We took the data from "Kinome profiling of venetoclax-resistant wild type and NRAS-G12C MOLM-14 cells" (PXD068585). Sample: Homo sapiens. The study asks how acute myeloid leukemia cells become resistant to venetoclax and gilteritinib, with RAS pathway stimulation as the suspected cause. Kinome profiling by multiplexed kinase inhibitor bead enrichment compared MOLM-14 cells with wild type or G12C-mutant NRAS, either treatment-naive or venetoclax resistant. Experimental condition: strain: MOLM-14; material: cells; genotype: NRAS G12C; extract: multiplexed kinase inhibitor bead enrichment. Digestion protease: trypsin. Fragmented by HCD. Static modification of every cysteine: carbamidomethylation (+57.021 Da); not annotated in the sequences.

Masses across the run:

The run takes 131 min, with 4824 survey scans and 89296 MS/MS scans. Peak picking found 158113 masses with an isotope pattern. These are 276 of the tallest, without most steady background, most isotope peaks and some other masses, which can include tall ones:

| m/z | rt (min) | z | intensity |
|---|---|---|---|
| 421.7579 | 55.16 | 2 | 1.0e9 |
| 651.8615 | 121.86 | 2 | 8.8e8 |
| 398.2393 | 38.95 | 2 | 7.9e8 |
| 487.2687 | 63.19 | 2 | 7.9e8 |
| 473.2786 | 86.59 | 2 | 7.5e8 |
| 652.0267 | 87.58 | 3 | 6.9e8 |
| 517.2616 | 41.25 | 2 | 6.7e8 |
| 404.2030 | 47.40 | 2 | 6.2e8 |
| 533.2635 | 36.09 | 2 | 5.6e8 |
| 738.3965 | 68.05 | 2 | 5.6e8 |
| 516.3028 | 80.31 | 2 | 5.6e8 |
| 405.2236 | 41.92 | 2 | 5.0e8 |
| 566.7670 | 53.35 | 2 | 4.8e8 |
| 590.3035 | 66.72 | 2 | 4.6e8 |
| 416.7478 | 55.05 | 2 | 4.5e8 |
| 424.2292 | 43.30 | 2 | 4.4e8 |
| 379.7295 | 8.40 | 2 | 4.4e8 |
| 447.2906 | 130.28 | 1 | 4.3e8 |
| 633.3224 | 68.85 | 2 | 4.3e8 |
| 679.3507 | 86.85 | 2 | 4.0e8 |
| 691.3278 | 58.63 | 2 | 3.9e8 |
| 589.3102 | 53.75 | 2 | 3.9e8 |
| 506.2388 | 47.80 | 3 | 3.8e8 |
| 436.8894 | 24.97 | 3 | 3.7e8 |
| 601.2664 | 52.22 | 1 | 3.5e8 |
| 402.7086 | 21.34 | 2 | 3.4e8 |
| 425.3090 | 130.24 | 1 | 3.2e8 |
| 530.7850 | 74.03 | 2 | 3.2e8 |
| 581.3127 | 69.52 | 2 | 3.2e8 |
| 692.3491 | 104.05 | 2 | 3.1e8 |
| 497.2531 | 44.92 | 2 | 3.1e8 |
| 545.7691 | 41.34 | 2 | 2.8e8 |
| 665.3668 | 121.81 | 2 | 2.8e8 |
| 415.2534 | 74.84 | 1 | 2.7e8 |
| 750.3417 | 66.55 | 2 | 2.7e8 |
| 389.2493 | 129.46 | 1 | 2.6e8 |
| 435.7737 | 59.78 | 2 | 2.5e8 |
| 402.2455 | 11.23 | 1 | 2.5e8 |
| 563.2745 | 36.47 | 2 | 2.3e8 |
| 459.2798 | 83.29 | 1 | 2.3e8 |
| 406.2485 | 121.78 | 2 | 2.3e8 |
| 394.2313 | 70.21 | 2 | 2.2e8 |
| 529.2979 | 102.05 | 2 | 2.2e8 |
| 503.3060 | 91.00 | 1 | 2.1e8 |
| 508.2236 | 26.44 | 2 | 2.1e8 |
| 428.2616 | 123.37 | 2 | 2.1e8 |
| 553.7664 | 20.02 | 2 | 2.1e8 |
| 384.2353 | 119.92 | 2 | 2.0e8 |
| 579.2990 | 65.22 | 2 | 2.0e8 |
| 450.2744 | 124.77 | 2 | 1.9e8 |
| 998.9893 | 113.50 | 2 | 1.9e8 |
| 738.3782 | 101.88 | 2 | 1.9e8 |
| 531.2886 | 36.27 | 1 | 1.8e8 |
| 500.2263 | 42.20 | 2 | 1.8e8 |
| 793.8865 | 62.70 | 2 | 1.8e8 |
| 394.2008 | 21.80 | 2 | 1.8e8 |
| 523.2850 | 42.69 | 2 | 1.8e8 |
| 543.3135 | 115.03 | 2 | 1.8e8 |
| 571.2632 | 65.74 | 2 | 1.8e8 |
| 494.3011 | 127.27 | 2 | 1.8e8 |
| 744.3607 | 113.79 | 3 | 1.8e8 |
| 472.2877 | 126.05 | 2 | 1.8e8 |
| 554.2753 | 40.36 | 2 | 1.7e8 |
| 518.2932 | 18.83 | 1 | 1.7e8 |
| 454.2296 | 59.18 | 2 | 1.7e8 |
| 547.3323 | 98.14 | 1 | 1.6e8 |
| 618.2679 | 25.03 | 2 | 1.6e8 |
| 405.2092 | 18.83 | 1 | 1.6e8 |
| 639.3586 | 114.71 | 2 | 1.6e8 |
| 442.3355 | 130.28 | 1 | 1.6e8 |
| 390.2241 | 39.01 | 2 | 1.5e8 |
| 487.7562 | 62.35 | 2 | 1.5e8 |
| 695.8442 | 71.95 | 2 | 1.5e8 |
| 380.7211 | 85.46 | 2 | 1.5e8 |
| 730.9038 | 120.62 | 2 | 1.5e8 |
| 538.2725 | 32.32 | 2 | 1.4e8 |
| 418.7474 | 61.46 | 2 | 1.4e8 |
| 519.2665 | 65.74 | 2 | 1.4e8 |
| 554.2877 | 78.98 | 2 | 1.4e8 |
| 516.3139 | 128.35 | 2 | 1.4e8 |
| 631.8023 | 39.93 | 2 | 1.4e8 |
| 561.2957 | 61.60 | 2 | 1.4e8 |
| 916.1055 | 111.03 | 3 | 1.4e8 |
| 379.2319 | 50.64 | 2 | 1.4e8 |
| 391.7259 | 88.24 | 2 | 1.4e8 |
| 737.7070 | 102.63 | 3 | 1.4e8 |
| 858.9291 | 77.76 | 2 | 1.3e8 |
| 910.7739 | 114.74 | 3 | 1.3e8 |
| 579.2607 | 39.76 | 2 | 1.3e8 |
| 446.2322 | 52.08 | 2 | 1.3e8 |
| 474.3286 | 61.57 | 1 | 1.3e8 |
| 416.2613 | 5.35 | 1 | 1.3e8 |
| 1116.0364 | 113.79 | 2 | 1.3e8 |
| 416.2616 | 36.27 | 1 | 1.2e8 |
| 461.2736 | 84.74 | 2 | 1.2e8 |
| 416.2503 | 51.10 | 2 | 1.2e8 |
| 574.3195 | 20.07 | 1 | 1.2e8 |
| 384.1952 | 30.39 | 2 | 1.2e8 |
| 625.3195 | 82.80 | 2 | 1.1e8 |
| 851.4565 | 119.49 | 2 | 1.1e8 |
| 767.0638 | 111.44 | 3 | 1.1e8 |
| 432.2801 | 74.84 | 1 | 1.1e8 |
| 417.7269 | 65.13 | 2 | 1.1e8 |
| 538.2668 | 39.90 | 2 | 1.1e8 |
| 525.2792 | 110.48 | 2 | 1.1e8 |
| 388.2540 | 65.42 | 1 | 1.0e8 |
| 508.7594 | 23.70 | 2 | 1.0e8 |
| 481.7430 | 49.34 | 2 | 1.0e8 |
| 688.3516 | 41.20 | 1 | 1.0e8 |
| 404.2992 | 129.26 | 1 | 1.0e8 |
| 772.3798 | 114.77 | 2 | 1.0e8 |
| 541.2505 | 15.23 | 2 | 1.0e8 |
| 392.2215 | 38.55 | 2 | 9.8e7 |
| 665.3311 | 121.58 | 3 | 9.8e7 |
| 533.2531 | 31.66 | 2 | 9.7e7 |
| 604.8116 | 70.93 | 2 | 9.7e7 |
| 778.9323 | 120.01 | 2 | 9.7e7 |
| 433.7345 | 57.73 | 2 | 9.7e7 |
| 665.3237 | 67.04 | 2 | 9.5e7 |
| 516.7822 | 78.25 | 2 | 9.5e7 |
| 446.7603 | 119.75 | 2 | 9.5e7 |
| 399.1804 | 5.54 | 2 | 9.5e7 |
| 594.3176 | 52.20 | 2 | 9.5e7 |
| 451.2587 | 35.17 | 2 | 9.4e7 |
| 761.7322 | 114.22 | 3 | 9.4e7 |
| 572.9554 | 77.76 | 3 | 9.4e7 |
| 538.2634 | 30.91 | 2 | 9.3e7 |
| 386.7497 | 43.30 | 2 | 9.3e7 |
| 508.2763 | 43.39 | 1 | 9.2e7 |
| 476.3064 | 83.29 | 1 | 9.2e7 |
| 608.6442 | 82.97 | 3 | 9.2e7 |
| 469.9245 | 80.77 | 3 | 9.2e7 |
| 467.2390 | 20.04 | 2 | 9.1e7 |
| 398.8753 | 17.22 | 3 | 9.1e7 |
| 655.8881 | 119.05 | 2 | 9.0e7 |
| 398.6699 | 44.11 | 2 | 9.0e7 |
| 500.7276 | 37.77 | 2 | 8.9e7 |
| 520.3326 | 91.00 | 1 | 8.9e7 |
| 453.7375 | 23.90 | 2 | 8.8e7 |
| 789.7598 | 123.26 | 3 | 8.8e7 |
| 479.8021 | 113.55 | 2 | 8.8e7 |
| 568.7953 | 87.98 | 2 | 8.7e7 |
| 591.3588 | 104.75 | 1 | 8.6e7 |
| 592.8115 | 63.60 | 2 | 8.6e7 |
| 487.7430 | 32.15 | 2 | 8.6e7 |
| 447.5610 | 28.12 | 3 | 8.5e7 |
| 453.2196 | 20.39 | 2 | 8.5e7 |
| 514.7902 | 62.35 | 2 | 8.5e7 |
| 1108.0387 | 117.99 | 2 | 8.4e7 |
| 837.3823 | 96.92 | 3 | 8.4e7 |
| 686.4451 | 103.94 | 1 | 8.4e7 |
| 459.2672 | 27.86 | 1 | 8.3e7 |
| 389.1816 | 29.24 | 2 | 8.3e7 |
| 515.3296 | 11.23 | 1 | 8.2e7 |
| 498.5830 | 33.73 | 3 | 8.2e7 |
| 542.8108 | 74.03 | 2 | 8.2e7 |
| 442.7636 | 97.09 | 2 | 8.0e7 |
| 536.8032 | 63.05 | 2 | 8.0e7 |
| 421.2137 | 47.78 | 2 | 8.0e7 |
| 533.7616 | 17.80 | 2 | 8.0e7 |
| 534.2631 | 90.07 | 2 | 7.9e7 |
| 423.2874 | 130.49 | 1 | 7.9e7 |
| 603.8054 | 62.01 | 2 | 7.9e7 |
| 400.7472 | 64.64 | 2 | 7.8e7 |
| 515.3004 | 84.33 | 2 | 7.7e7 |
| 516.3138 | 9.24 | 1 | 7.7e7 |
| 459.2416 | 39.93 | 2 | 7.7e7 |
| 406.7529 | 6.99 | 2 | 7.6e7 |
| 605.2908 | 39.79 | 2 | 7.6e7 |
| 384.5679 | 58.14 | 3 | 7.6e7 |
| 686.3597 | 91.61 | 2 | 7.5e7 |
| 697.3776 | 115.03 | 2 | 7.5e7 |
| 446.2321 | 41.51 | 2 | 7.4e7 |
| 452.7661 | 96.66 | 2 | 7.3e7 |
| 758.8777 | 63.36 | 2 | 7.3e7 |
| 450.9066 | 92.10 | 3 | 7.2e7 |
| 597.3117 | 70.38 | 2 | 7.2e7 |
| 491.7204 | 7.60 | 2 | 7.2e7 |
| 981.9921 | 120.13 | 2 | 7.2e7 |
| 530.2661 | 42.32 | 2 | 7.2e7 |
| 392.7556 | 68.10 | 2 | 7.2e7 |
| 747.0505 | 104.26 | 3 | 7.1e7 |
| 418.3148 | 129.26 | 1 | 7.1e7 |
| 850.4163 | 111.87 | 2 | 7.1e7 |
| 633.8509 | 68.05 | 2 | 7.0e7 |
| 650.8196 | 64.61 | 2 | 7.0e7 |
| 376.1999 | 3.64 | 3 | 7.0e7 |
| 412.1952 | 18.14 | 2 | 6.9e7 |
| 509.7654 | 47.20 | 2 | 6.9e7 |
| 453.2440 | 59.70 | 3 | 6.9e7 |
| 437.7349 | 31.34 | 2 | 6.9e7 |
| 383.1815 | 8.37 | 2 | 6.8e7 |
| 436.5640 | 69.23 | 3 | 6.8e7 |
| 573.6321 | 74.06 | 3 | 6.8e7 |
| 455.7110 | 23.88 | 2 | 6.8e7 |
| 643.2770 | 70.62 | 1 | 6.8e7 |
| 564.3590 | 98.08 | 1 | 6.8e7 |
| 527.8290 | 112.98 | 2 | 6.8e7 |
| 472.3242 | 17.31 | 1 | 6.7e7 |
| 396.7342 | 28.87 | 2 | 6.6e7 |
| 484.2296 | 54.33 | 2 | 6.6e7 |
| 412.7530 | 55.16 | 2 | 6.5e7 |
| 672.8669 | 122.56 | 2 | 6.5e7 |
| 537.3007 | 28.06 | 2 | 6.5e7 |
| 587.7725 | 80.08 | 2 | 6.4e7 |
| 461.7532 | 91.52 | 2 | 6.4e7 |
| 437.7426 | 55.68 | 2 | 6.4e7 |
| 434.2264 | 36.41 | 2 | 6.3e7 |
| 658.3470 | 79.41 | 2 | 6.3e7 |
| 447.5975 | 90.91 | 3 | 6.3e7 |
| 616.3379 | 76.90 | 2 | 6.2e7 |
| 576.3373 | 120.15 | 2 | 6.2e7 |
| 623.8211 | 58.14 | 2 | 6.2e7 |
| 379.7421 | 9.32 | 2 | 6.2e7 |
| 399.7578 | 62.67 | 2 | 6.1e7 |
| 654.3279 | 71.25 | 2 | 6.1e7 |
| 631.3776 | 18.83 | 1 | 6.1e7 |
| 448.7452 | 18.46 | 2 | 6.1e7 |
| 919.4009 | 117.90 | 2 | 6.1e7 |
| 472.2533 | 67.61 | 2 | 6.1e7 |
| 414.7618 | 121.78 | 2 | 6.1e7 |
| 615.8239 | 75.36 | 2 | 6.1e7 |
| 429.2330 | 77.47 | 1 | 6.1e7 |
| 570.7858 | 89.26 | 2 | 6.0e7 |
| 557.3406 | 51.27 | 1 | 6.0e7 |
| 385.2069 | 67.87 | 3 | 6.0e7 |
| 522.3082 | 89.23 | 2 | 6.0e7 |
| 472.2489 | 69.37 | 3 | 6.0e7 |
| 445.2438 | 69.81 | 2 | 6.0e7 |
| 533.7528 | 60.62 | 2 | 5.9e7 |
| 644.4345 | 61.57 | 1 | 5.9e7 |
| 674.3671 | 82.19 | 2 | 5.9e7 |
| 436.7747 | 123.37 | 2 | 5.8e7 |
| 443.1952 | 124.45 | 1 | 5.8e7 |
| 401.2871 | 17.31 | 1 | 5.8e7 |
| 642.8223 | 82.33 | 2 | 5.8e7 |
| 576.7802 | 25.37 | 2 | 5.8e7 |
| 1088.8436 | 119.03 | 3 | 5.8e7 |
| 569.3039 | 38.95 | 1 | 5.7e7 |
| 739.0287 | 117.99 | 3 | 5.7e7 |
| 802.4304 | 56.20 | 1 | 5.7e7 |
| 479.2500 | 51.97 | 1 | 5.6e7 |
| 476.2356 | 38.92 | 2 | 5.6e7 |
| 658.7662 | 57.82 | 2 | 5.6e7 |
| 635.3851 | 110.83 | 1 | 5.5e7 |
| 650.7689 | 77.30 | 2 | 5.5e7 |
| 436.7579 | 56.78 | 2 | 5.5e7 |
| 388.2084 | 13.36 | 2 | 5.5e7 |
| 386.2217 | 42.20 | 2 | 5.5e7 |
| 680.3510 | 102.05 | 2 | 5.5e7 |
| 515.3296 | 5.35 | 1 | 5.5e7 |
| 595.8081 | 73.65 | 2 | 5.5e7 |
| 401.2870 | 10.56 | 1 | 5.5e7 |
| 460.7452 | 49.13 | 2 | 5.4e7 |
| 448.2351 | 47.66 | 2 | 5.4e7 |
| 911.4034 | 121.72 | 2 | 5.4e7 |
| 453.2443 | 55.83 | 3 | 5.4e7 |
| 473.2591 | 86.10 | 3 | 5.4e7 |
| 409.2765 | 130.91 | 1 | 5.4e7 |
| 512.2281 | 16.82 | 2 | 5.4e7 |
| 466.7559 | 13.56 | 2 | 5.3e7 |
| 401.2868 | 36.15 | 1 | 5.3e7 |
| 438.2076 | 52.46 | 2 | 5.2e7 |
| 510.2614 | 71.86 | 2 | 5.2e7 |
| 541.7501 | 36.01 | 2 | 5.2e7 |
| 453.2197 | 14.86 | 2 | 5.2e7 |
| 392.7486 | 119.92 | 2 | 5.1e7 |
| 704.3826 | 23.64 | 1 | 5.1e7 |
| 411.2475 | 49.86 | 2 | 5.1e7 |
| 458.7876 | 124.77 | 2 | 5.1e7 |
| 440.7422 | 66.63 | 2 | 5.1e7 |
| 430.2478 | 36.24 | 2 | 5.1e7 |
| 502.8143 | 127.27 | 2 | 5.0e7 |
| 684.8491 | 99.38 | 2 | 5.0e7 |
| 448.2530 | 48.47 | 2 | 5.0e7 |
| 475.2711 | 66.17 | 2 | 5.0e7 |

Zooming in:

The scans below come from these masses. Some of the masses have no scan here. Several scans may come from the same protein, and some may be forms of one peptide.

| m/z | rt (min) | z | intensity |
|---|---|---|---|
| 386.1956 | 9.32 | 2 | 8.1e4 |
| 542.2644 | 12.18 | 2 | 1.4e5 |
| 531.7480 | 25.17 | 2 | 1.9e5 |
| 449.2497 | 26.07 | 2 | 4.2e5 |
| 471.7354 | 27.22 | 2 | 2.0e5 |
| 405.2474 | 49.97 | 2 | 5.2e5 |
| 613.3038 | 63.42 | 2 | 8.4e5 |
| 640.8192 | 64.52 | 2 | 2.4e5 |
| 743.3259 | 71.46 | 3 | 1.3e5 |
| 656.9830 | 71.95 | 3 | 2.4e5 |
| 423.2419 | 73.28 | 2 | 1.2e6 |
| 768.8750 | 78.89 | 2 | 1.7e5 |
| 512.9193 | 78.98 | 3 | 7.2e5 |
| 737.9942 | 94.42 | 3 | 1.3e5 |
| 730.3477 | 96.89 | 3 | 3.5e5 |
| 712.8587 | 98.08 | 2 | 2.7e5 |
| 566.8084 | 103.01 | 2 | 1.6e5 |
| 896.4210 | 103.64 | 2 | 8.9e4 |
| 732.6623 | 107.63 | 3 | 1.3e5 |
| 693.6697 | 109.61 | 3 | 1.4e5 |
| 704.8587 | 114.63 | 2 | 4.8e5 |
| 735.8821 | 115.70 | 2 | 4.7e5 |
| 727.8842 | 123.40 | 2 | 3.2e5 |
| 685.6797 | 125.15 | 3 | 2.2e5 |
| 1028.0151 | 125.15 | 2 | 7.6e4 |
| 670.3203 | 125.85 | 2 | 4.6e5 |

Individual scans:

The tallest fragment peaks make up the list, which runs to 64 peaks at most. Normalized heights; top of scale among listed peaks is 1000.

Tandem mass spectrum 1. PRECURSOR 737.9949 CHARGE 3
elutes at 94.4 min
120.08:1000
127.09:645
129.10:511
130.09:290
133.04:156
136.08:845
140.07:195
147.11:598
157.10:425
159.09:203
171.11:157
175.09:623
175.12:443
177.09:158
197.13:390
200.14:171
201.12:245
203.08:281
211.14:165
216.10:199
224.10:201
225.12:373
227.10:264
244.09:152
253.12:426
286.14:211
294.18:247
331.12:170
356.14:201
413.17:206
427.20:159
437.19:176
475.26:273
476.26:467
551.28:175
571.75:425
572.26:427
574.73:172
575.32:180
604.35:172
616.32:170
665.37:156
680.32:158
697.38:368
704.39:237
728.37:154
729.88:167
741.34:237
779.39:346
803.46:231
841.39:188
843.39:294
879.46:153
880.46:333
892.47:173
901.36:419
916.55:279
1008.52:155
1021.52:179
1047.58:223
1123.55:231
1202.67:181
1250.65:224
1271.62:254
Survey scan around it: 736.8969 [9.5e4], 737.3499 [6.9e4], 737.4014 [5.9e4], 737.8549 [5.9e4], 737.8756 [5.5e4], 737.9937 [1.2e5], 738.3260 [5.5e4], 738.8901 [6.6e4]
ID: M(+15.99)PRPENCPEELYNIM(+15.99)MR
How sure: possible
Runners-up: M(+15.99)PRPENCPEELYNIMM(+15.99)R [unlikely]
The doubt is over which residue is modified.
From: Tyrosine-protein kinase HCK (HCK, P08631)
Peak annotations (best match): 175.12 (y1 +R) | 227.10 (y3++ +M(+15.99)M) | 680.32 (y5 +NI) | 843.39 (y6 +Y) | 741.34 (b6) | 901.36 (b7 +C) | 616.32 (y5-CH4SO) | 779.39 (y6-CH4SO) | 892.47 (y7-CH4SO) | 1021.52 (y8-CH4SO) | 133.04 (imm C(cam)) | 136.08 (imm Y)
Apparently also in the isolation window: QSDVMIVAGTLTNK, charge 2, m/z 738.89; its peaks: 147.11 (y1) | 216.10 (b2) | 331.12 (b3) | 704.39 (y7) | 803.46 (y8) | 916.55 (y9) | 1047.58 (y10)

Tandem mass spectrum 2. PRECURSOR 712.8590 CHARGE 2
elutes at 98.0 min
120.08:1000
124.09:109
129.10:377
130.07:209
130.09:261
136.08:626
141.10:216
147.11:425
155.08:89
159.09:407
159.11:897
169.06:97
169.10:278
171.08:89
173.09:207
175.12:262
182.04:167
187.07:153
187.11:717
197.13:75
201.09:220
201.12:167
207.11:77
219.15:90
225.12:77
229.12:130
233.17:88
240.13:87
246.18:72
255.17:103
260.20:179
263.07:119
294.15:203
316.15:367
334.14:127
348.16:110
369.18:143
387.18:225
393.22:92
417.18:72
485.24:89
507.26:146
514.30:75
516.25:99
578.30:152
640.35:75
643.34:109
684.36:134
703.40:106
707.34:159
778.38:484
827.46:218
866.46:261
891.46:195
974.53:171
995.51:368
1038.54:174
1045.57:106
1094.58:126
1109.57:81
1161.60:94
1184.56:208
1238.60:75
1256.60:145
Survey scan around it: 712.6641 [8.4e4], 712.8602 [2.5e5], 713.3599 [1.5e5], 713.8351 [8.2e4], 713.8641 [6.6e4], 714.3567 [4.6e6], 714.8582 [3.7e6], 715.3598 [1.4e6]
ID: SVEAFLAEANVM(+15.99)K
How sure: confident
Runners-up: none
From: Tyrosine-protein kinase HCK (HCK, P08631)
Peak annotations: 147.11 (y1 +K) | 294.15 (y2 +M(+15.99)) | 393.22 (y3 +V) | 507.26 (y4 +N) | 578.30 (y5 +A) | 707.34 (y6 +E) | 778.38 (y7 +A) | 891.46 (y8 +L) | 1038.54 (y9 +F) | 1109.57 (y10 +A) | 1238.60 (y11 +E) | 187.11 (b2 +SV) | 316.15 (b3 +E) | 387.18 (b4 +A) | 129.10 (y1-H2O) | 130.09 (y1-NH3) | 514.30 (y5-CH4SO) | 643.34 (y6-CH4SO) | 827.46 (y8-CH4SO) | 974.53 (y9-CH4SO) | 1045.57 (y10-CH4SO) | 169.10 (b2-H2O) | 369.18 (b4-H2O) | 516.25 (b5-H2O) | 159.11 (a2) | 173.09 (int. EA-CO) | 201.09 (int. EA) | 201.12 (int. VE-CO) | 229.12 (int. VE) | 348.16 (int. EAF) | 120.08 (imm F)

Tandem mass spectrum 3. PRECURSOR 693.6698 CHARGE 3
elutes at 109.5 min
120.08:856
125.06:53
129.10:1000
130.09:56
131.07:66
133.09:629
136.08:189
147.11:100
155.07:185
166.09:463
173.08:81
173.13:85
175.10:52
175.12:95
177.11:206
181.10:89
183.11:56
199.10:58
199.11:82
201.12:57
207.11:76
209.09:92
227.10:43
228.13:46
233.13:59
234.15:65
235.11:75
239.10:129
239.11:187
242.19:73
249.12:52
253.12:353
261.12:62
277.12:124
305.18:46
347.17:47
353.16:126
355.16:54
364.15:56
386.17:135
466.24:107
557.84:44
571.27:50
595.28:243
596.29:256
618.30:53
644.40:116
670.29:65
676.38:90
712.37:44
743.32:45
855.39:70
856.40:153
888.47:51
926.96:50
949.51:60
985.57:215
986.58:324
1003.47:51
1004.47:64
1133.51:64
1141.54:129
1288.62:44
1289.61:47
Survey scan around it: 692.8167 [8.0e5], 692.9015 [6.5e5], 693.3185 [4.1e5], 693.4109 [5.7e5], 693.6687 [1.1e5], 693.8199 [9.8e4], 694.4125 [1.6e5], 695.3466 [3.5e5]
ID: EPPPGEAIFPFNIHENDR
How sure: probable
Runners-up: none
From: Importin-8 (IPO8, O15397)
Peak annotations: 175.12 (y1 +R) | 670.29 (y5) | 1141.54 (y9) | 571.27 (y9++) | 1288.62 (y10 +F) | 926.96 (y16++) | 618.30 (y16+++) | 227.10 (b2 +EP) | 386.17 (y3-H2O) | 209.09 (b2-H2O) | 199.11 (a2) | 120.08 (imm F) | 1289.61 (y10 isotope)

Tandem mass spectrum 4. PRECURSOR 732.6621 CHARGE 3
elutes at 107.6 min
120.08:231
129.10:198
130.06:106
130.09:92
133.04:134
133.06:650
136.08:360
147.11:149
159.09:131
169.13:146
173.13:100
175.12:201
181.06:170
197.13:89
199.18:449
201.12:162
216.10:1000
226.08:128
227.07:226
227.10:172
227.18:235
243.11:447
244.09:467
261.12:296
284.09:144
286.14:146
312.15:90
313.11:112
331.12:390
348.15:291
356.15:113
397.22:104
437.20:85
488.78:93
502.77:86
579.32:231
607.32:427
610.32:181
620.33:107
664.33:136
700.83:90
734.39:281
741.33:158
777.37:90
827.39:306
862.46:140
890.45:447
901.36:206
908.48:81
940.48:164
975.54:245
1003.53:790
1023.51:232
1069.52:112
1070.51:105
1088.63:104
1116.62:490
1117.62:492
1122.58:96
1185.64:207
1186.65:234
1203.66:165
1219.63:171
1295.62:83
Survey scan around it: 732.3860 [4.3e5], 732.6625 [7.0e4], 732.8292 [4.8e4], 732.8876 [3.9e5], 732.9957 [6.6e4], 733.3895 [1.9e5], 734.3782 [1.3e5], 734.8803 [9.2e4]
ID: M(+15.99)PRPENCPEELYNIMMR
How sure: probable
Runners-up: none
From: Tyrosine-protein kinase HCK (HCK, P08631)
Peak annotations: 175.12 (y1 +R) | 437.20 (y3 +MM) | 664.33 (y5 +NI) | 827.39 (y6 +Y) | 940.48 (y7 +L) | 1069.52 (y8 +E) | 1295.62 (y10 +PE) | 741.33 (b6) | 901.36 (b7 +C) | 133.04 (imm C(cam)) | 136.08 (imm Y)

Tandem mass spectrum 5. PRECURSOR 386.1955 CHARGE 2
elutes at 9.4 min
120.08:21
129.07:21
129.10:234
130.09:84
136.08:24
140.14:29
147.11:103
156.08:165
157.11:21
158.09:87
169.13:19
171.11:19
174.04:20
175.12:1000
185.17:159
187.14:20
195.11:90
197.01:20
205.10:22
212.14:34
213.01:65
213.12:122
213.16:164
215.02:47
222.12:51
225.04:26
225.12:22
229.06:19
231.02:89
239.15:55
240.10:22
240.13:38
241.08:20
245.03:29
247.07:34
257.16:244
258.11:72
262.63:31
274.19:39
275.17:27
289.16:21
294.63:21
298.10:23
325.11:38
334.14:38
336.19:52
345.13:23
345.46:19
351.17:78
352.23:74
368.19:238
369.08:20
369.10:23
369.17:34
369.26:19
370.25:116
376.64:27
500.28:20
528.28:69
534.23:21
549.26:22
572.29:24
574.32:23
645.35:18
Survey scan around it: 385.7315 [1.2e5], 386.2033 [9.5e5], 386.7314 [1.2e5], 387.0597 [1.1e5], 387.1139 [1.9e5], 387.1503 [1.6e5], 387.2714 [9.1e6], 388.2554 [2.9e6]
ID: unidentified

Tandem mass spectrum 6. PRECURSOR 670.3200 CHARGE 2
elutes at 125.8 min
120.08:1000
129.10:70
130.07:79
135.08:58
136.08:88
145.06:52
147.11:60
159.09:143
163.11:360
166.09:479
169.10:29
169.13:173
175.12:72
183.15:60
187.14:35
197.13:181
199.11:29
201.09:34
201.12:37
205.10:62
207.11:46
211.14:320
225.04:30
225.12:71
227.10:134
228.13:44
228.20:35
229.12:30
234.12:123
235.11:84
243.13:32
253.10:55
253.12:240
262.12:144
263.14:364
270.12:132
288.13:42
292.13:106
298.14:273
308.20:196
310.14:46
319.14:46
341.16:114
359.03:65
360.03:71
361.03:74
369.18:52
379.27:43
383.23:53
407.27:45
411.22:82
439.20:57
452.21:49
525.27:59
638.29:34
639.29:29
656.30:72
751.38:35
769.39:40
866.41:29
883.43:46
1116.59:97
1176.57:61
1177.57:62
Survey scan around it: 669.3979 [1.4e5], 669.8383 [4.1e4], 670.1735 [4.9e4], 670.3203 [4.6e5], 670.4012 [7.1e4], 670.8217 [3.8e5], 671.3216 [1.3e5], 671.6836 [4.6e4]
ID: WTAPEAINFGSF
How sure: confident
Runners-up: none
From: Tyrosine-protein kinase HCK (HCK, P08631)
Peak annotations: 166.09 (y1 +F) | 253.12 (y2 +S) | 310.14 (y3 +G) | 288.13 (b2 +WT) | 656.30 (b6) | 769.39 (b7 +I) | 883.43 (b8 +N) | 235.11 (y2-H2O) | 292.13 (y3-H2O) | 439.20 (y4-H2O) | 270.12 (b2-H2O) | 341.16 (b3-H2O) | 638.29 (b6-H2O) | 751.38 (b7-H2O) | 866.41 (b8-NH3) | 298.14 (int. APE) | 319.14 (int. NFG) | 369.18 (int. APEA) | 411.22 (int. PEAI) | 525.27 (int. PEAIN) | 120.08 (imm F) | 159.09 (imm W)

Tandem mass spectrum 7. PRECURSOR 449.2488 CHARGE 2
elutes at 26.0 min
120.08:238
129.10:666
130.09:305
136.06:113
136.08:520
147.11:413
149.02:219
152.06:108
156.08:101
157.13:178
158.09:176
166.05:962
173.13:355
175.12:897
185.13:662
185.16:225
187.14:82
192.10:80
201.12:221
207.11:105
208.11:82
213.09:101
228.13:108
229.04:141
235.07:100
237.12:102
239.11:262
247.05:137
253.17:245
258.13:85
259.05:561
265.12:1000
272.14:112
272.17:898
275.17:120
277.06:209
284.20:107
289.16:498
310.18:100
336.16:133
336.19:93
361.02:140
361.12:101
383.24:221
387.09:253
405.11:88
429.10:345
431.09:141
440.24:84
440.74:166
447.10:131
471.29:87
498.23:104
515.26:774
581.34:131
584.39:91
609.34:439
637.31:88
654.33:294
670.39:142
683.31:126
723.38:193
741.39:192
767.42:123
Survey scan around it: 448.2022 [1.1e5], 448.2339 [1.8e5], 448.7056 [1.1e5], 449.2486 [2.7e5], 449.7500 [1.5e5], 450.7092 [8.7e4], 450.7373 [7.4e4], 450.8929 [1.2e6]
ID: (+42.01)-AIRPENR
How sure: probable
Runners-up: none
From: Emerin (EMD, P50402)
Peak annotations: 175.12 (y1 +R) | 289.16 (y2 +N) | 515.26 (y4 +PE) | 258.13 (y4++) | 383.24 (b3 +(+42.01)-AIR) | 609.34 (b5 +PE) | 723.38 (b6 +N) | 158.09 (y1-NH3) | 272.14 (y2-NH3) | 498.23 (y4-NH3) | 654.33 (y5-NH3) | 767.42 (y6-NH3) | 581.34 (a5) | 440.24 (precursor-H2O++) | 440.74 (precursor-NH3++)

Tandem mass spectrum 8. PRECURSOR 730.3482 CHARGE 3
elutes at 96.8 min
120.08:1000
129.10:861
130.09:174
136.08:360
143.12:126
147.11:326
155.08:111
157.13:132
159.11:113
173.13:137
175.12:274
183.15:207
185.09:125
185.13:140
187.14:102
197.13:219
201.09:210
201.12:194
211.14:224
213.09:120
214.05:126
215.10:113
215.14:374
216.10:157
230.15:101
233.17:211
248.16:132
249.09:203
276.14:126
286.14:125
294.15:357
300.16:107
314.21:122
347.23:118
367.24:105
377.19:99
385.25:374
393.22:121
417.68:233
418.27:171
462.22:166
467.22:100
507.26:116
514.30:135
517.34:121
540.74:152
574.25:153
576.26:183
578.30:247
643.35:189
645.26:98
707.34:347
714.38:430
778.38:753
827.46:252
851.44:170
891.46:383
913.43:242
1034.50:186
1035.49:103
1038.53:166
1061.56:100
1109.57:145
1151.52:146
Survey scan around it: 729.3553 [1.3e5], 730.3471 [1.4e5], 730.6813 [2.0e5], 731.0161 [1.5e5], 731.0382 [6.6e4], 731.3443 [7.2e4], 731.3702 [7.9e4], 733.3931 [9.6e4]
Relative to scan 2, the neutral mass is about 764.32 Da heavier. The peaks in common include that scan's y3, y4, y5, y6, y7, y8, y9 and y10. Moved by the same mass: that scan's b4 to 1151.52 (b11 here).
ID: TMKPGSM(+31.99)SVEAFLAEANVM(+15.99)K
How sure: likely
Runners-up: TM(+31.99)KPGSMSVEAFLAEANVM(+15.99)K [unlikely]
The doubt is over which residue is modified.
From: Tyrosine-protein kinase HCK (HCK, P08631)
Peak annotations (best match): 147.11 (y1 +K) | 294.15 (y2 +M(+15.99)) | 393.22 (y3 +V) | 507.26 (y4 +N) | 578.30 (y5 +A) | 707.34 (y6 +E) | 778.38 (y7 +A) | 891.46 (y8 +L) | 1038.53 (y9 +F) | 1109.57 (y10 +A) | 540.74 (b10++) | 1151.52 (b11 +A) | 576.26 (b11++) | 129.10 (y1-H2O) | 130.09 (y1-NH3) | 230.15 (y2-CH4SO) | 276.14 (y2-H2O) | 514.30 (y5-CH4SO) | 643.35 (y6-CH4SO) | 714.38 (y7-CH4SO) | 827.46 (y8-CH4SO) | 1035.49 (y19-H2O++) | 417.68 (b8-H2O++) | 467.22 (b9-H2O++) | 300.16 (int. VEA) | 120.08 (imm F)

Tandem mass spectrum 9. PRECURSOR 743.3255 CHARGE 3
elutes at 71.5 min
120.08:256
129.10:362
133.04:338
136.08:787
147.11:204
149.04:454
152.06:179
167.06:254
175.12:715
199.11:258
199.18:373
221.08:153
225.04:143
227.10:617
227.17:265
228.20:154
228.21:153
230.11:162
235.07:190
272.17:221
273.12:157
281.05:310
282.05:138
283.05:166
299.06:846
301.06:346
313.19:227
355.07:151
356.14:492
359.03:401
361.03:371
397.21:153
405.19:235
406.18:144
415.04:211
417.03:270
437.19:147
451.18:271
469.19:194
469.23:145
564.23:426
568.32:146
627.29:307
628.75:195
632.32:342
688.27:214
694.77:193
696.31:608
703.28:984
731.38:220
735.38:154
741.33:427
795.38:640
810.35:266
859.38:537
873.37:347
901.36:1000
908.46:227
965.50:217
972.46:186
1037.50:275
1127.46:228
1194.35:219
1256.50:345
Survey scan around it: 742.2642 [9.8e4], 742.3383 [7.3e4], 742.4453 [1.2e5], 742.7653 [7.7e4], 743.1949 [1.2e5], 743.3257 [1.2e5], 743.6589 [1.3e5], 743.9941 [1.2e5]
ID: M(+15.99)PRPENCPEELYNIM(+31.99)MR
How sure: possible
Runners-up: M(+15.99)PRPENCPEELYNIMM(+31.99)R [possible]
The doubt is over which residue is modified.
From: Tyrosine-protein kinase HCK (HCK, P08631)
Peak annotations (best match): 175.12 (y1 +R) | 469.19 (y3 +M(+31.99)M) | 696.31 (y5 +NI) | 859.38 (y6 +Y) | 972.46 (y7 +L) | 627.29 (b5) | 741.33 (b6 +N) | 901.36 (b7 +C) | 451.18 (b7++) | 1127.46 (b9 +PE) | 564.23 (b9++) | 1256.50 (b10 +E) | 628.75 (b10++) | 873.37 (a7) | 356.14 (int. PEE) | 469.23 (int. PEEL) | 133.04 (imm C(cam)) | 136.08 (imm Y)

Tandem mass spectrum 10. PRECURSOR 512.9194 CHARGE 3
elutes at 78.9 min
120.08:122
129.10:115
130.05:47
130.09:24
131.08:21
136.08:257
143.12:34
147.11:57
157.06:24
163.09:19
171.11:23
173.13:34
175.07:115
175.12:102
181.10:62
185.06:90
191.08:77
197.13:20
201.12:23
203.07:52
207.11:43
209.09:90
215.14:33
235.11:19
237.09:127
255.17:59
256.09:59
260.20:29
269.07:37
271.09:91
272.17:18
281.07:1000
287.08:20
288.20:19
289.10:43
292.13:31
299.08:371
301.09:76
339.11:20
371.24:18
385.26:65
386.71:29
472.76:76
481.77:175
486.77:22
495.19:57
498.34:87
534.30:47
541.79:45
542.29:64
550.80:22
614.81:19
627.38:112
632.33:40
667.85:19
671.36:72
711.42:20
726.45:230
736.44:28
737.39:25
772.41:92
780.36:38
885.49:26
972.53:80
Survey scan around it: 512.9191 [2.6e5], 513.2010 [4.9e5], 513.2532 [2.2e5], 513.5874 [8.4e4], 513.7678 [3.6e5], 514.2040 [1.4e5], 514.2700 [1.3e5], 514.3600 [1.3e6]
ID: DSAYQSITHYRPV
How sure: confident
Runners-up: none
From: Emerin (EMD, P50402)
Peak annotations: 215.14 (y2 +PV) | 371.24 (y3 +R) | 534.30 (y4 +Y) | 671.36 (y5 +H) | 772.41 (y6 +T) | 386.71 (y6++) | 885.49 (y7 +I) | 972.53 (y8 +S) | 486.77 (y8++) | 550.80 (y9++ +Q) | 632.33 (y10++ +Y) | 667.85 (y11++ +A) | 203.07 (b2 +DS) | 197.13 (y2-H2O) | 541.79 (y9-H2O++) | 542.29 (y9-NH3++) | 185.06 (b2-H2O) | 256.09 (b3-H2O) | 175.07 (a2) | 136.08 (imm Y)

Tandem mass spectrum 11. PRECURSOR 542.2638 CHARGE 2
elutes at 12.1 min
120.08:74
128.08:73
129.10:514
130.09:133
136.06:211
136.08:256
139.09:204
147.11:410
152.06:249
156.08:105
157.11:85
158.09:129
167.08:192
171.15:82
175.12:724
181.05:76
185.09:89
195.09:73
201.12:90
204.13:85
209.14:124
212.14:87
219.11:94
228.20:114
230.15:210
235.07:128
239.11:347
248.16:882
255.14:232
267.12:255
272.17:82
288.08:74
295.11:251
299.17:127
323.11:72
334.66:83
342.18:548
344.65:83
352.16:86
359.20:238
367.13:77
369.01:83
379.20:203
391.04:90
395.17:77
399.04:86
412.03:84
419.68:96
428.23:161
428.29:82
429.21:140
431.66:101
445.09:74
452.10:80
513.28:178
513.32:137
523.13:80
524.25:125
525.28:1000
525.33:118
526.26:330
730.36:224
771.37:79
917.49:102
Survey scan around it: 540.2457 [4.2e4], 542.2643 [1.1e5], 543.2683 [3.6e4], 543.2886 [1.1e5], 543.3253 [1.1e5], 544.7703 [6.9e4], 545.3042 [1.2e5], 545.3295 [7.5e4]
ID: no reliable match

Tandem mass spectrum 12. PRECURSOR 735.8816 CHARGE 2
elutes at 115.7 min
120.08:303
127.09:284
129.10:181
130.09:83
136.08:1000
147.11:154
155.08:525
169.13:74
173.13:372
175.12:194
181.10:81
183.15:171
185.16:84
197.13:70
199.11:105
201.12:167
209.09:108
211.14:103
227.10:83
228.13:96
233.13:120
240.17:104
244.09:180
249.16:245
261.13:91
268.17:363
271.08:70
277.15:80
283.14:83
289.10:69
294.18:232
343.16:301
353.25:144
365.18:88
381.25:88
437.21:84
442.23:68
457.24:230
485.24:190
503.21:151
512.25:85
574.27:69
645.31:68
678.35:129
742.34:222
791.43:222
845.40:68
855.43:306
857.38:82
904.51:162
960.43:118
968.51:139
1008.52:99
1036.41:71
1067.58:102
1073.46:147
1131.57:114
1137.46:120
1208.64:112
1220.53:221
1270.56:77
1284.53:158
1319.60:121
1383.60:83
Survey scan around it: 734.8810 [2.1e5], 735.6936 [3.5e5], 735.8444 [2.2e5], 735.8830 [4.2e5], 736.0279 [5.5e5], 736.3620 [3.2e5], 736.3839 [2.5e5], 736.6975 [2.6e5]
ID: EPIYIITEFM(+15.99)AK
How sure: confident
Runners-up: none
From: Tyrosine-protein kinase HCK (HCK, P08631)
Peak annotations: 147.11 (y1 +K) | 365.18 (y3 +M(+15.99)A) | 512.25 (y4 +F) | 742.34 (y6 +TE) | 855.43 (y7 +I) | 968.51 (y8 +I) | 1131.57 (y9 +Y) | 227.10 (b2 +EP) | 129.10 (y1-H2O) | 130.09 (y1-NH3) | 201.12 (y2-NH3) | 678.35 (y6-CH4SO) | 791.43 (y7-CH4SO) | 904.51 (y8-CH4SO) | 1067.58 (y9-CH4SO) | 209.09 (b2-H2O) | 485.24 (b4-H2O) | 199.11 (a2) | 120.08 (imm F) | 136.08 (imm Y)
Apparently also in the isolation window: GPLLVQDVVFTDEM(+15.99)AHFDR, charge 3, m/z 735.69; its peaks: 155.08 (b2) | 175.12 (y1) | 268.17 (b3) | 381.25 (b4) | 437.21 (y3) | 574.27 (y4) | 645.31 (y5) | 1036.41 (y8) | 1137.46 (y9) | 1284.53 (y10) | 1383.60 (y11)

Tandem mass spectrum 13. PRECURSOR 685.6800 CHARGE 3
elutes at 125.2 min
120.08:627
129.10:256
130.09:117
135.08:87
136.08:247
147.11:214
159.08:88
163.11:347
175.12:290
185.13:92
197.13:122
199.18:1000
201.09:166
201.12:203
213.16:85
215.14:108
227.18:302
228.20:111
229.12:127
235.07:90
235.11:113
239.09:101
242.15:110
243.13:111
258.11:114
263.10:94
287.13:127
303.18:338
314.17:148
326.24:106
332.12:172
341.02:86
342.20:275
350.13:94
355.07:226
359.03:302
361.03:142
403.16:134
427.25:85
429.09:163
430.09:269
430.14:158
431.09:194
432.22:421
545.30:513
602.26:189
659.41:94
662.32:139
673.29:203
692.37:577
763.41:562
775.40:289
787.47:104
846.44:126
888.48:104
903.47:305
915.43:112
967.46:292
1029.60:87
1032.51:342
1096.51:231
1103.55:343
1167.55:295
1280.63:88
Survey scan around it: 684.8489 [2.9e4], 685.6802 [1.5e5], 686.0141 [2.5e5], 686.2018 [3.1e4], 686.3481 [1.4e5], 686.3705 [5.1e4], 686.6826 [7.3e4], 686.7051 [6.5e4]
ID: LIDFSAQIAEGM(+15.99)AFIEQR
How sure: confident
Runners-up: none
From: Tyrosine-protein kinase HCK (HCK, P08631)
Peak annotations: 175.12 (y1 +R) | 303.18 (y2 +Q) | 432.22 (y3 +E) | 545.30 (y4 +I) | 692.37 (y5 +F) | 763.41 (y6 +A) | 967.46 (y8 +GM(+15.99)) | 1096.51 (y9 +E) | 1167.55 (y10 +A) | 1280.63 (y11 +I) | 227.18 (b2 +LI) | 342.20 (b3 +D) | 775.40 (b7) | 888.48 (b8 +I) | 846.44 (y7-CH4SO) | 903.47 (y8-CH4SO) | 1032.51 (y9-CH4SO) | 1103.55 (y10-CH4SO) | 199.18 (a2) | 159.08 (int. SA) | 185.13 (int. IA) | 201.09 (int. AE) | 201.12 (int. ID-CO) | 215.14 (int. IE-CO) | 229.12 (int. ID) | 235.11 (int. FS) | 242.15 (int. QI) | 243.13 (int. IE) | 258.11 (int. EQ) | 263.10 (int. DF) | 287.13 (int. SAQ) | 314.17 (int. IAE) | 332.12 (int. DFS-H2O) | 350.13 (int. DFS) | 120.08 (imm F)

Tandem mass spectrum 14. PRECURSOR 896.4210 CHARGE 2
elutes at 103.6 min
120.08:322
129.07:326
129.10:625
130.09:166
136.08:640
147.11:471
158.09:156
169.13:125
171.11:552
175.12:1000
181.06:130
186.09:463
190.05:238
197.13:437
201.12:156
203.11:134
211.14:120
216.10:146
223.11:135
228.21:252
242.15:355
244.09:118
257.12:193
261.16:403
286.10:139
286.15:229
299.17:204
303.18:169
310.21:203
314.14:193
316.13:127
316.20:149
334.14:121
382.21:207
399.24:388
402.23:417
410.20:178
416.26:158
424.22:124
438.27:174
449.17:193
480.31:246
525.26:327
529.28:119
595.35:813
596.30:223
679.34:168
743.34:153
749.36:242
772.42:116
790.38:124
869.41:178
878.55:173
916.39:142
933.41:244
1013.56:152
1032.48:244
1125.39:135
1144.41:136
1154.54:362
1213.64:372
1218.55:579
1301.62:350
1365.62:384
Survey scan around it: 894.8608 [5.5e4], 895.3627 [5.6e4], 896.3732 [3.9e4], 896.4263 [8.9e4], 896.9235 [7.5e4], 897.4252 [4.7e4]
ID: LGAGQFGEVW(+3.99)M(+15.99)ATYNK
How sure: probable
Runners-up: none
From: Tyrosine-protein kinase HCK (HCK, P08631)
Peak annotations: 147.11 (y1 +K) | 261.16 (y2 +N) | 424.22 (y3 +Y) | 525.26 (y4 +T) | 596.30 (y5 +A) | 743.34 (y6 +M(+15.99)) | 933.41 (y7 +W(+3.99)) | 1032.48 (y8 +V) | 1218.55 (y10 +GE) | 1365.62 (y11 +F) | 171.11 (b2 +LG) | 242.15 (b3 +A) | 299.17 (b4 +G) | 129.10 (y1-H2O) | 130.09 (y1-NH3) | 679.34 (y6-CH4SO) | 869.41 (y7-CH4SO) | 916.39 (y7-NH3) | 1154.54 (y10-CH4SO) | 1301.62 (y11-CH4SO) | 410.20 (b5-NH3) | 186.09 (int. GAG) | 257.12 (int. AGQ) | 314.14 (int. GAGQ) | 316.13 (int. FGE-H2O) | 334.14 (int. FGE) | 120.08 (imm F) | 136.08 (imm Y)

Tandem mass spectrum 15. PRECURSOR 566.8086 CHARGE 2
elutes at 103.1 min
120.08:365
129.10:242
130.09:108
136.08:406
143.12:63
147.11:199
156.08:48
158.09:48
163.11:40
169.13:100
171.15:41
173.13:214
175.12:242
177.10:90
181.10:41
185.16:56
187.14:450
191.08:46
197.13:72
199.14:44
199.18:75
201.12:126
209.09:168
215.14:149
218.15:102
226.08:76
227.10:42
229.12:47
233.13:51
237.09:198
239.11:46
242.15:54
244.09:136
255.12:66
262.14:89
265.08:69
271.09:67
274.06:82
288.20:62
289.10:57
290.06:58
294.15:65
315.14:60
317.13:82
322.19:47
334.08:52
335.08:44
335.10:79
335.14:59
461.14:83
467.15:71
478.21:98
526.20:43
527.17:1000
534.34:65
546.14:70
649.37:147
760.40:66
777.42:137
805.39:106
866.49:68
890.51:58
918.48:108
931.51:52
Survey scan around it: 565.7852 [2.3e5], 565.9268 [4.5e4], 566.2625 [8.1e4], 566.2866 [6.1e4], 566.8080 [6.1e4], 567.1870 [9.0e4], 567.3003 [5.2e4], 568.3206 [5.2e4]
ID: TLIDLVTDDK
How sure: confident
Runners-up: none
From: Zinc finger E-box-binding homeobox 2 (ZEB2, O60315)
Peak annotations: 147.11 (y1 +K) | 262.14 (y2 +D) | 478.21 (y4 +TD) | 805.39 (y7 +DLV) | 918.48 (y8 +I) | 215.14 (b2 +TL) | 129.10 (y1-H2O) | 130.09 (y1-NH3) | 197.13 (b2-H2O) | 187.14 (a2)

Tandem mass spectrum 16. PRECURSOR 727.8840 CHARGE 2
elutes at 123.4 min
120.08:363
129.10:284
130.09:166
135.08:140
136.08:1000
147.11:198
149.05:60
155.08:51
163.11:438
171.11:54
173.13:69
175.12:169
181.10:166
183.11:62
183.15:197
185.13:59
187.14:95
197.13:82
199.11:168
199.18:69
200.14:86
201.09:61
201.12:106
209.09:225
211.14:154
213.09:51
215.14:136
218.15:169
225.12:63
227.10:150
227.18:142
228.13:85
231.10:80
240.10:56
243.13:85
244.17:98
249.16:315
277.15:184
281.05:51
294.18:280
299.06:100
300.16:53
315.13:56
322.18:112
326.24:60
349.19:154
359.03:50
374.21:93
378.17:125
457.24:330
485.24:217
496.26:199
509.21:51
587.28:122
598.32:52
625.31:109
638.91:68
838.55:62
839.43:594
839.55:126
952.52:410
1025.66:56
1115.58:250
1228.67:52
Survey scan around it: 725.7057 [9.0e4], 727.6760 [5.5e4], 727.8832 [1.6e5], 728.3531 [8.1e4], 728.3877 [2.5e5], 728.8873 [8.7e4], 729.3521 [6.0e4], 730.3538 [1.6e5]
Against scan 12, this peptide measures about 16.00 Da lighter. The peaks in common include that scan's b2 and y1. Shifted by that mass: scan 12's y3 to 349.19, y4 to 496.26, y7 to 839.43, y8 to 952.52, y9 to 1115.58.
ID: EPIYIITEFMAK
How sure: confident
Runners-up: none
From: Tyrosine-protein kinase HCK (HCK, P08631)
Peak annotations: 147.11 (y1 +K) | 218.15 (y2 +A) | 349.19 (y3 +M) | 496.26 (y4 +F) | 625.31 (y5 +E) | 839.43 (y7 +IT) | 952.52 (y8 +I) | 1115.58 (y9 +Y) | 1228.67 (y10 +I) | 227.10 (b2 +EP) | 129.10 (y1-H2O) | 130.09 (y1-NH3) | 200.14 (y2-H2O) | 201.12 (y2-NH3) | 209.09 (b2-H2O) | 322.18 (b3-H2O) | 485.24 (b4-H2O) | 598.32 (b5-H2O) | 199.11 (a2) | 183.15 (int. PI-CO) | 187.14 (int. IT-CO) | 197.13 (int. IT-H2O) | 199.18 (int. II-CO) | 211.14 (int. PI) | 213.09 (int. TE-H2O) | 215.14 (int. IT) | 227.18 (int. II) | 231.10 (int. TE) | 249.16 (int. IY-CO) | 277.15 (int. IY) | 374.21 (int. PIY) | 378.17 (int. TEF) | 509.21 (int. TEFM) | 120.08 (imm F) | 136.08 (imm Y)

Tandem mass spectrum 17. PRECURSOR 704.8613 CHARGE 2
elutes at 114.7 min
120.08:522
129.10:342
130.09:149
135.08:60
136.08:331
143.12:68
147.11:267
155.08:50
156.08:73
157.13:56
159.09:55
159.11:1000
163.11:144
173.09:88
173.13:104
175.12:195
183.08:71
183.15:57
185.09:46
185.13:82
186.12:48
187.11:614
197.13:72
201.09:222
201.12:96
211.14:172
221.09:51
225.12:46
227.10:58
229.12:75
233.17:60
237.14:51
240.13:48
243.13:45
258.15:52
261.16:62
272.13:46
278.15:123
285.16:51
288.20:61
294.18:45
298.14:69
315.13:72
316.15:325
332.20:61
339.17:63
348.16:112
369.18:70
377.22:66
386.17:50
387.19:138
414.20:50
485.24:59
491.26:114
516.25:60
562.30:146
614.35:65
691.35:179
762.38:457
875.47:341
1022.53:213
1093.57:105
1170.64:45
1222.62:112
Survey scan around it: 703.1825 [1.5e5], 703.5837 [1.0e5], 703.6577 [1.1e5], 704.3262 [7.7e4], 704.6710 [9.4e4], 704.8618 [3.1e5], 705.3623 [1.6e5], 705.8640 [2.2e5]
Relative to scan 2, this peptide measures about 16.00 Da lighter. Recurring here: that scan's b2, b3, b4 and y1. Moved by the same mass: that scan's y2 to 278.15, y3 to 377.22, y4 to 491.26, y5 to 562.30, y6 to 691.35.
ID: SVEAFLAEANVMK
How sure: confident
Runners-up: none
From: Tyrosine-protein kinase HCK (HCK, P08631)
Peak annotations: 147.11 (y1 +K) | 278.15 (y2 +M) | 377.22 (y3 +V) | 491.26 (y4 +N) | 562.30 (y5 +A) | 691.35 (y6 +E) | 762.38 (y7 +A) | 875.47 (y8 +L) | 1022.53 (y9 +F) | 1093.57 (y10 +A) | 1222.62 (y11 +E) | 187.11 (b2 +SV) | 316.15 (b3 +E) | 387.19 (b4 +A) | 129.10 (y1-H2O) | 130.09 (y1-NH3) | 298.14 (b3-H2O) | 369.18 (b4-H2O) | 516.25 (b5-H2O) | 159.11 (a2) | 157.13 (int. LA-CO) | 173.09 (int. EA-CO) | 183.08 (int. EA-H2O) | 185.13 (int. LA) | 201.09 (int. EA) | 201.12 (int. VE-CO) | 229.12 (int. VE) | 233.17 (int. FL-CO) | 261.16 (int. FL) | 272.13 (int. AEA) | 285.16 (int. ANV) | 315.13 (int. EAN) | 332.20 (int. AFL) | 348.16 (int. EAF) | 386.17 (int. AEAN) | 414.20 (int. EANV) | 120.08 (imm F)

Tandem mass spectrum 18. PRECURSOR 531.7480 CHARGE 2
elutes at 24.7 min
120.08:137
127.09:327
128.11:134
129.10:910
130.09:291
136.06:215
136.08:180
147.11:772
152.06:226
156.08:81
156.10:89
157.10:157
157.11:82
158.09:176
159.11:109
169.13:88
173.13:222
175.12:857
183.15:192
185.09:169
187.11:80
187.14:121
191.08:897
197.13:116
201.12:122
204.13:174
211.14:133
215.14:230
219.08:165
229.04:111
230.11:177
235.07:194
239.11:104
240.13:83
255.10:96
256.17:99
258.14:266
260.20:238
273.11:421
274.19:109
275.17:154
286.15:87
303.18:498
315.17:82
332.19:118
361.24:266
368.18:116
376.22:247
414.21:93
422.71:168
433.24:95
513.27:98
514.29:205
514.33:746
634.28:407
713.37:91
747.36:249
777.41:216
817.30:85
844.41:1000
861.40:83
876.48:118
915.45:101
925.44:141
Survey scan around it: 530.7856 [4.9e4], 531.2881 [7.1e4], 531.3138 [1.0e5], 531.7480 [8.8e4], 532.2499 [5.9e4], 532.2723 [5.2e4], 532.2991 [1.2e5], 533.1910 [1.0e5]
ID: M(+15.99)APLSEDQR
How sure: confident
Runners-up: none
From: Importin-8 (IPO8, O15397)
Peak annotations: 175.12 (y1 +R) | 303.18 (y2 +Q) | 634.28 (y5 +SED) | 747.36 (y6 +L) | 844.41 (y7 +P) | 422.71 (y7++) | 915.45 (y8 +A) | 219.08 (b2 +M(+15.99)A) | 157.11 (y1-H2O) | 158.09 (y1-NH3) | 286.15 (y2-NH3) | 191.08 (a2)

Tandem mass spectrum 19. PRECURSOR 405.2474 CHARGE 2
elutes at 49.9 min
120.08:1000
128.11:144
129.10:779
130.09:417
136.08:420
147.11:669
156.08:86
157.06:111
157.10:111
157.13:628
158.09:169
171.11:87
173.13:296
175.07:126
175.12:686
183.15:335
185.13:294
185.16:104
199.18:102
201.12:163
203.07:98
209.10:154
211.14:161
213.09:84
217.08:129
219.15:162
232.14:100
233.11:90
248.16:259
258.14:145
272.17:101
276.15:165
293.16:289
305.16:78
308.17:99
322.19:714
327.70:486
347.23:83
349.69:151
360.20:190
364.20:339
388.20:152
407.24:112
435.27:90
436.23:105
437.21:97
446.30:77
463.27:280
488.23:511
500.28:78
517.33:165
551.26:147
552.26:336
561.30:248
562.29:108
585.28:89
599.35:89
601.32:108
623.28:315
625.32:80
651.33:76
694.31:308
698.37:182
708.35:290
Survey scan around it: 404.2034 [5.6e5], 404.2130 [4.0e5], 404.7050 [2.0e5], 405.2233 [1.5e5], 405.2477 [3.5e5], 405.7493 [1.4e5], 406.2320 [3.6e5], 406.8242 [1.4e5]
ID: (+42.01)-LHAVVTK
How sure: probable
Runners-up: none
From: Tyrosine-protein kinase HCK (HCK, P08631)
Peak annotations: 147.11 (y1 +K) | 248.16 (y2 +T) | 347.23 (y3 +V) | 446.30 (y4 +V) | 517.33 (y5 +A) | 327.70 (y6++ +H) | 293.16 (b2 +(+42.01)-LH) | 364.20 (b3 +A) | 463.27 (b4 +V) | 232.14 (b4++) | 129.10 (y1-H2O) | 130.09 (y1-NH3) | 128.11 (a1) | 435.27 (a4) | 308.17 (int. HAV) | 407.24 (int. HAVV)

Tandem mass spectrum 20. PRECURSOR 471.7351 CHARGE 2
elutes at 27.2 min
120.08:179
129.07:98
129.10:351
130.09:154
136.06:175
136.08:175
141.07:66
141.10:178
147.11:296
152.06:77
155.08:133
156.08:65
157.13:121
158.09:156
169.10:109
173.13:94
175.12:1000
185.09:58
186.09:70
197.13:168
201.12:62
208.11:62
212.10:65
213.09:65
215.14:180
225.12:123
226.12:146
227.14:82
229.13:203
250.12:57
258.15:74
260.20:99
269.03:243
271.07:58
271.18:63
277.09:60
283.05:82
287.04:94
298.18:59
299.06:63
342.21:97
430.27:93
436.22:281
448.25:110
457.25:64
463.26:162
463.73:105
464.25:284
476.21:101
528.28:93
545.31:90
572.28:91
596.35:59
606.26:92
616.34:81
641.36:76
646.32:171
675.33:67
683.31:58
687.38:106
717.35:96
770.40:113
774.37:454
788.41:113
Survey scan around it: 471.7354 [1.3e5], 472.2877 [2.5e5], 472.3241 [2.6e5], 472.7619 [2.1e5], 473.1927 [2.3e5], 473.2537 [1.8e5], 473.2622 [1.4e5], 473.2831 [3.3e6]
ID: APGAGLGQ(+0.98)DR
How sure: probable
Runners-up: none
From: Emerin (EMD, P50402)
Peak annotations: 175.12 (y1 +R) | 476.21 (y4 +GQ(+0.98)D) | 646.32 (y6 +GL) | 717.35 (y7 +A) | 774.37 (y8 +G) | 436.22 (y9++ +P) | 169.10 (b2 +AP) | 226.12 (b3 +G) | 158.09 (y1-NH3) | 208.11 (b3-H2O) | 141.10 (a2) | 186.09 (int. GAG)

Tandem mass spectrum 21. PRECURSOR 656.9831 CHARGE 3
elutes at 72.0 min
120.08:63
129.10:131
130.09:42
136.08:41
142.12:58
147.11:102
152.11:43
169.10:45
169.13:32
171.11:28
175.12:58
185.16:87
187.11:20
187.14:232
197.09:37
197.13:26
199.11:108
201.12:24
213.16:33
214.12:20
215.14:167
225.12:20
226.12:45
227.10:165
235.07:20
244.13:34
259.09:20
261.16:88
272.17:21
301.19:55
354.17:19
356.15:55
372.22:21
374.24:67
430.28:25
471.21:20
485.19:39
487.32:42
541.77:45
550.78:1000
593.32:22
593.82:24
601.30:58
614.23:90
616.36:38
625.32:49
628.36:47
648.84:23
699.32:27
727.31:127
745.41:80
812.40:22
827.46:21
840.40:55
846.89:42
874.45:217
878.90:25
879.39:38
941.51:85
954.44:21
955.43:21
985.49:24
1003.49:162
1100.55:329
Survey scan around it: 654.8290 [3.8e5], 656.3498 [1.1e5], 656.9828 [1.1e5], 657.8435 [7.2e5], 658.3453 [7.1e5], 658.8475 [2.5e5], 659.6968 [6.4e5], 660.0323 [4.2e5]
ID: VLTEDEM(+15.99)GHPEIGDAIAR
How sure: unlikely
Runners-up: none
From: Farnesyl pyrophosphate synthase (FDPS, P14324), if the peptide is right
Peak annotations: 175.12 (y1 +R) | 430.28 (y4 +AIA) | 941.51 (y9) | 878.90 (y16++) | 213.16 (b2 +VL) | 846.89 (y16-CH4SO++) | 185.16 (a2) | 879.39 (y16++ isotope)
Apparently also in the isolation window: LTPEEEEILNK, charge 2, m/z 657.84; its peaks: 147.11 (y1) | 215.14 (b2) | 261.16 (y2) | 374.24 (y3) | 487.32 (y4) | 616.36 (y5) | 699.32 (b6) | 745.41 (y6) | 874.45 (y7) | 1003.49 (y8) | 1100.55 (y9)

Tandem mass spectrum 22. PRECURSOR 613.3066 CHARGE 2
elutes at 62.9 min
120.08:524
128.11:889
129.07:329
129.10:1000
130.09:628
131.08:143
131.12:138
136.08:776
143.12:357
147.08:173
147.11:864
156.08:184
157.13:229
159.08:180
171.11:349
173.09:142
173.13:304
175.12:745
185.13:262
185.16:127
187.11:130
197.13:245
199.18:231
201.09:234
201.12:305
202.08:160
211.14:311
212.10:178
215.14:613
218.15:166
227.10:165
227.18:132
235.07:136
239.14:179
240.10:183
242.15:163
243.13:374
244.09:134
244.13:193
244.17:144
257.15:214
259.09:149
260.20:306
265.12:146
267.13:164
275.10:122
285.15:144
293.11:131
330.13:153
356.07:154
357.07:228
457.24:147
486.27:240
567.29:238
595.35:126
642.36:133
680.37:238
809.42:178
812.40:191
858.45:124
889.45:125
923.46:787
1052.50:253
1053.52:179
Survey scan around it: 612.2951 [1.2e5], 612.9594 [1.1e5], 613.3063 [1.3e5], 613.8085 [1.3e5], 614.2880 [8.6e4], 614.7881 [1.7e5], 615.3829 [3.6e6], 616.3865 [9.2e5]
ID: no confident match

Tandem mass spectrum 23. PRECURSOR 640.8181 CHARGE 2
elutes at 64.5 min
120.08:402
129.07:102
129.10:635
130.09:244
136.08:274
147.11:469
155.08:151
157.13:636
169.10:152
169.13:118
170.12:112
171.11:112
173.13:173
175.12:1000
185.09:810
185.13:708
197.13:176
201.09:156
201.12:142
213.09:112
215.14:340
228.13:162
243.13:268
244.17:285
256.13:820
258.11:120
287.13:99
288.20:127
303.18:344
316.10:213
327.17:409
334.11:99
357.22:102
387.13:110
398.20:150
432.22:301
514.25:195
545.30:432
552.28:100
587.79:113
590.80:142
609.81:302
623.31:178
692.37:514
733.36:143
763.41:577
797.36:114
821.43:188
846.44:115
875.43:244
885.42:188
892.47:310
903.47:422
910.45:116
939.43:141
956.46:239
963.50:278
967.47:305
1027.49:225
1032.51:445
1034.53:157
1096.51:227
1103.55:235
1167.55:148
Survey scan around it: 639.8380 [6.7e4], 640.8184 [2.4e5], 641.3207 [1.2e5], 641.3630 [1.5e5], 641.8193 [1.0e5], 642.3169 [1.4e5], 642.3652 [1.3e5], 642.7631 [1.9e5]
Relative to scan 13, this peptide measures about 774.40 Da lighter. The peaks in common include scan 13's y2, y3, y4, y5, y6, y8, y9 and y10.
ID: IAEGM(+15.99)AFIEQR
How sure: confident
Runners-up: none
From: Tyrosine-protein kinase HCK (HCK, P08631)
Peak annotations: 175.12 (y1 +R) | 303.18 (y2 +Q) | 432.22 (y3 +E) | 545.30 (y4 +I) | 692.37 (y5 +F) | 763.41 (y6 +A) | 910.45 (y7 +M(+15.99)) | 967.47 (y8 +G) | 1096.51 (y9 +E) | 1167.55 (y10 +A) | 185.13 (b2 +IA) | 903.47 (y8-CH4SO) | 1032.51 (y9-CH4SO) | 1103.55 (y10-CH4SO) | 157.13 (a2) | 258.11 (int. AEG) | 316.10 (int. EGM(+15.99)-H2O) | 334.11 (int. EGM(+15.99)) | 120.08 (imm F)

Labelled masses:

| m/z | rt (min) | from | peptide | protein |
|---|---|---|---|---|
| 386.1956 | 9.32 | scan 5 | unassigned | - |
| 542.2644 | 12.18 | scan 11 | unassigned | - |
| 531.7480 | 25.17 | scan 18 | M(+15.99)APLSEDQR | IPO8 |
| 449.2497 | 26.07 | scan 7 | (+42.01)-AIRPENR | EMD |
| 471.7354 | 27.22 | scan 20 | APGAGLGQ(+0.98)DR | EMD |
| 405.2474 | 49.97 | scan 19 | (+42.01)-LHAVVTK | HCK |
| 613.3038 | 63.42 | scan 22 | unassigned | - |
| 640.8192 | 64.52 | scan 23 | IAEGM(+15.99)AFIEQR | HCK |
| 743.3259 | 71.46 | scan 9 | M(+15.99)PRPENCPEELYNIM(+31.99)MR (site uncertain) | HCK |
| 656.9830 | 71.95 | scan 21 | VLTEDEM(+15.99)GHPEIGDAIAR (only a guess) | FDPS, if the peptide is right |
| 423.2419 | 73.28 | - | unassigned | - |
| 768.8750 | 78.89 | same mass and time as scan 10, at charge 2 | DSAYQSITHYRPV | EMD |
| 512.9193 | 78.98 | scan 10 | DSAYQSITHYRPV | EMD |
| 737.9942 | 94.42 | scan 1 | M(+15.99)PRPENCPEELYNIM(+15.99)MR (site uncertain) | HCK |
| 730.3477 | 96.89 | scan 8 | TMKPGSM(+31.99)SVEAFLAEANVM(+15.99)K (site uncertain) | HCK |
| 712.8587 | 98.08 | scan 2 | SVEAFLAEANVM(+15.99)K | HCK |
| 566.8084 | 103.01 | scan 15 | TLIDLVTDDK | ZEB2 |
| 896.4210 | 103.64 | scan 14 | LGAGQFGEVW(+3.99)M(+15.99)ATYNK | HCK |
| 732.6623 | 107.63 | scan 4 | M(+15.99)PRPENCPEELYNIMMR | HCK |
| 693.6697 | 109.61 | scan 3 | EPPPGEAIFPFNIHENDR | IPO8 |
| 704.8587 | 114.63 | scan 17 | SVEAFLAEANVMK | HCK |
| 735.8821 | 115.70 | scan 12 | EPIYIITEFM(+15.99)AK | HCK |
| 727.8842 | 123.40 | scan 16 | EPIYIITEFMAK | HCK |
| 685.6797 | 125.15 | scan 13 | LIDFSAQIAEGM(+15.99)AFIEQR | HCK |
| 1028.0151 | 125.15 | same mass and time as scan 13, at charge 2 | LIDFSAQIAEGM(+15.99)AFIEQR | HCK |
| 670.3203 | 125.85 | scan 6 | WTAPEAINFGSF | HCK |

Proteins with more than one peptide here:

- Scans 1, 2, 4, 6, 8, 9, 12, 13, 14, 16, 17, 19 and 23: 9 peptides of Tyrosine-protein kinase HCK (HCK, P08631). These scans cover residues 268-283, 291-310, 320-338, 358-375, 423-434 and 476-492 of its 526 residues.
- Scans 3 and 18: 2 peptides of Importin-8 (IPO8, O15397). These scans cover residues 72-89 and 980-988 of its 1037 residues.
- Scans 7, 10 and 20: 3 peptides of Emerin (EMD, P50402). These scans cover residues 158-170 and 205-221 of its 254 residues.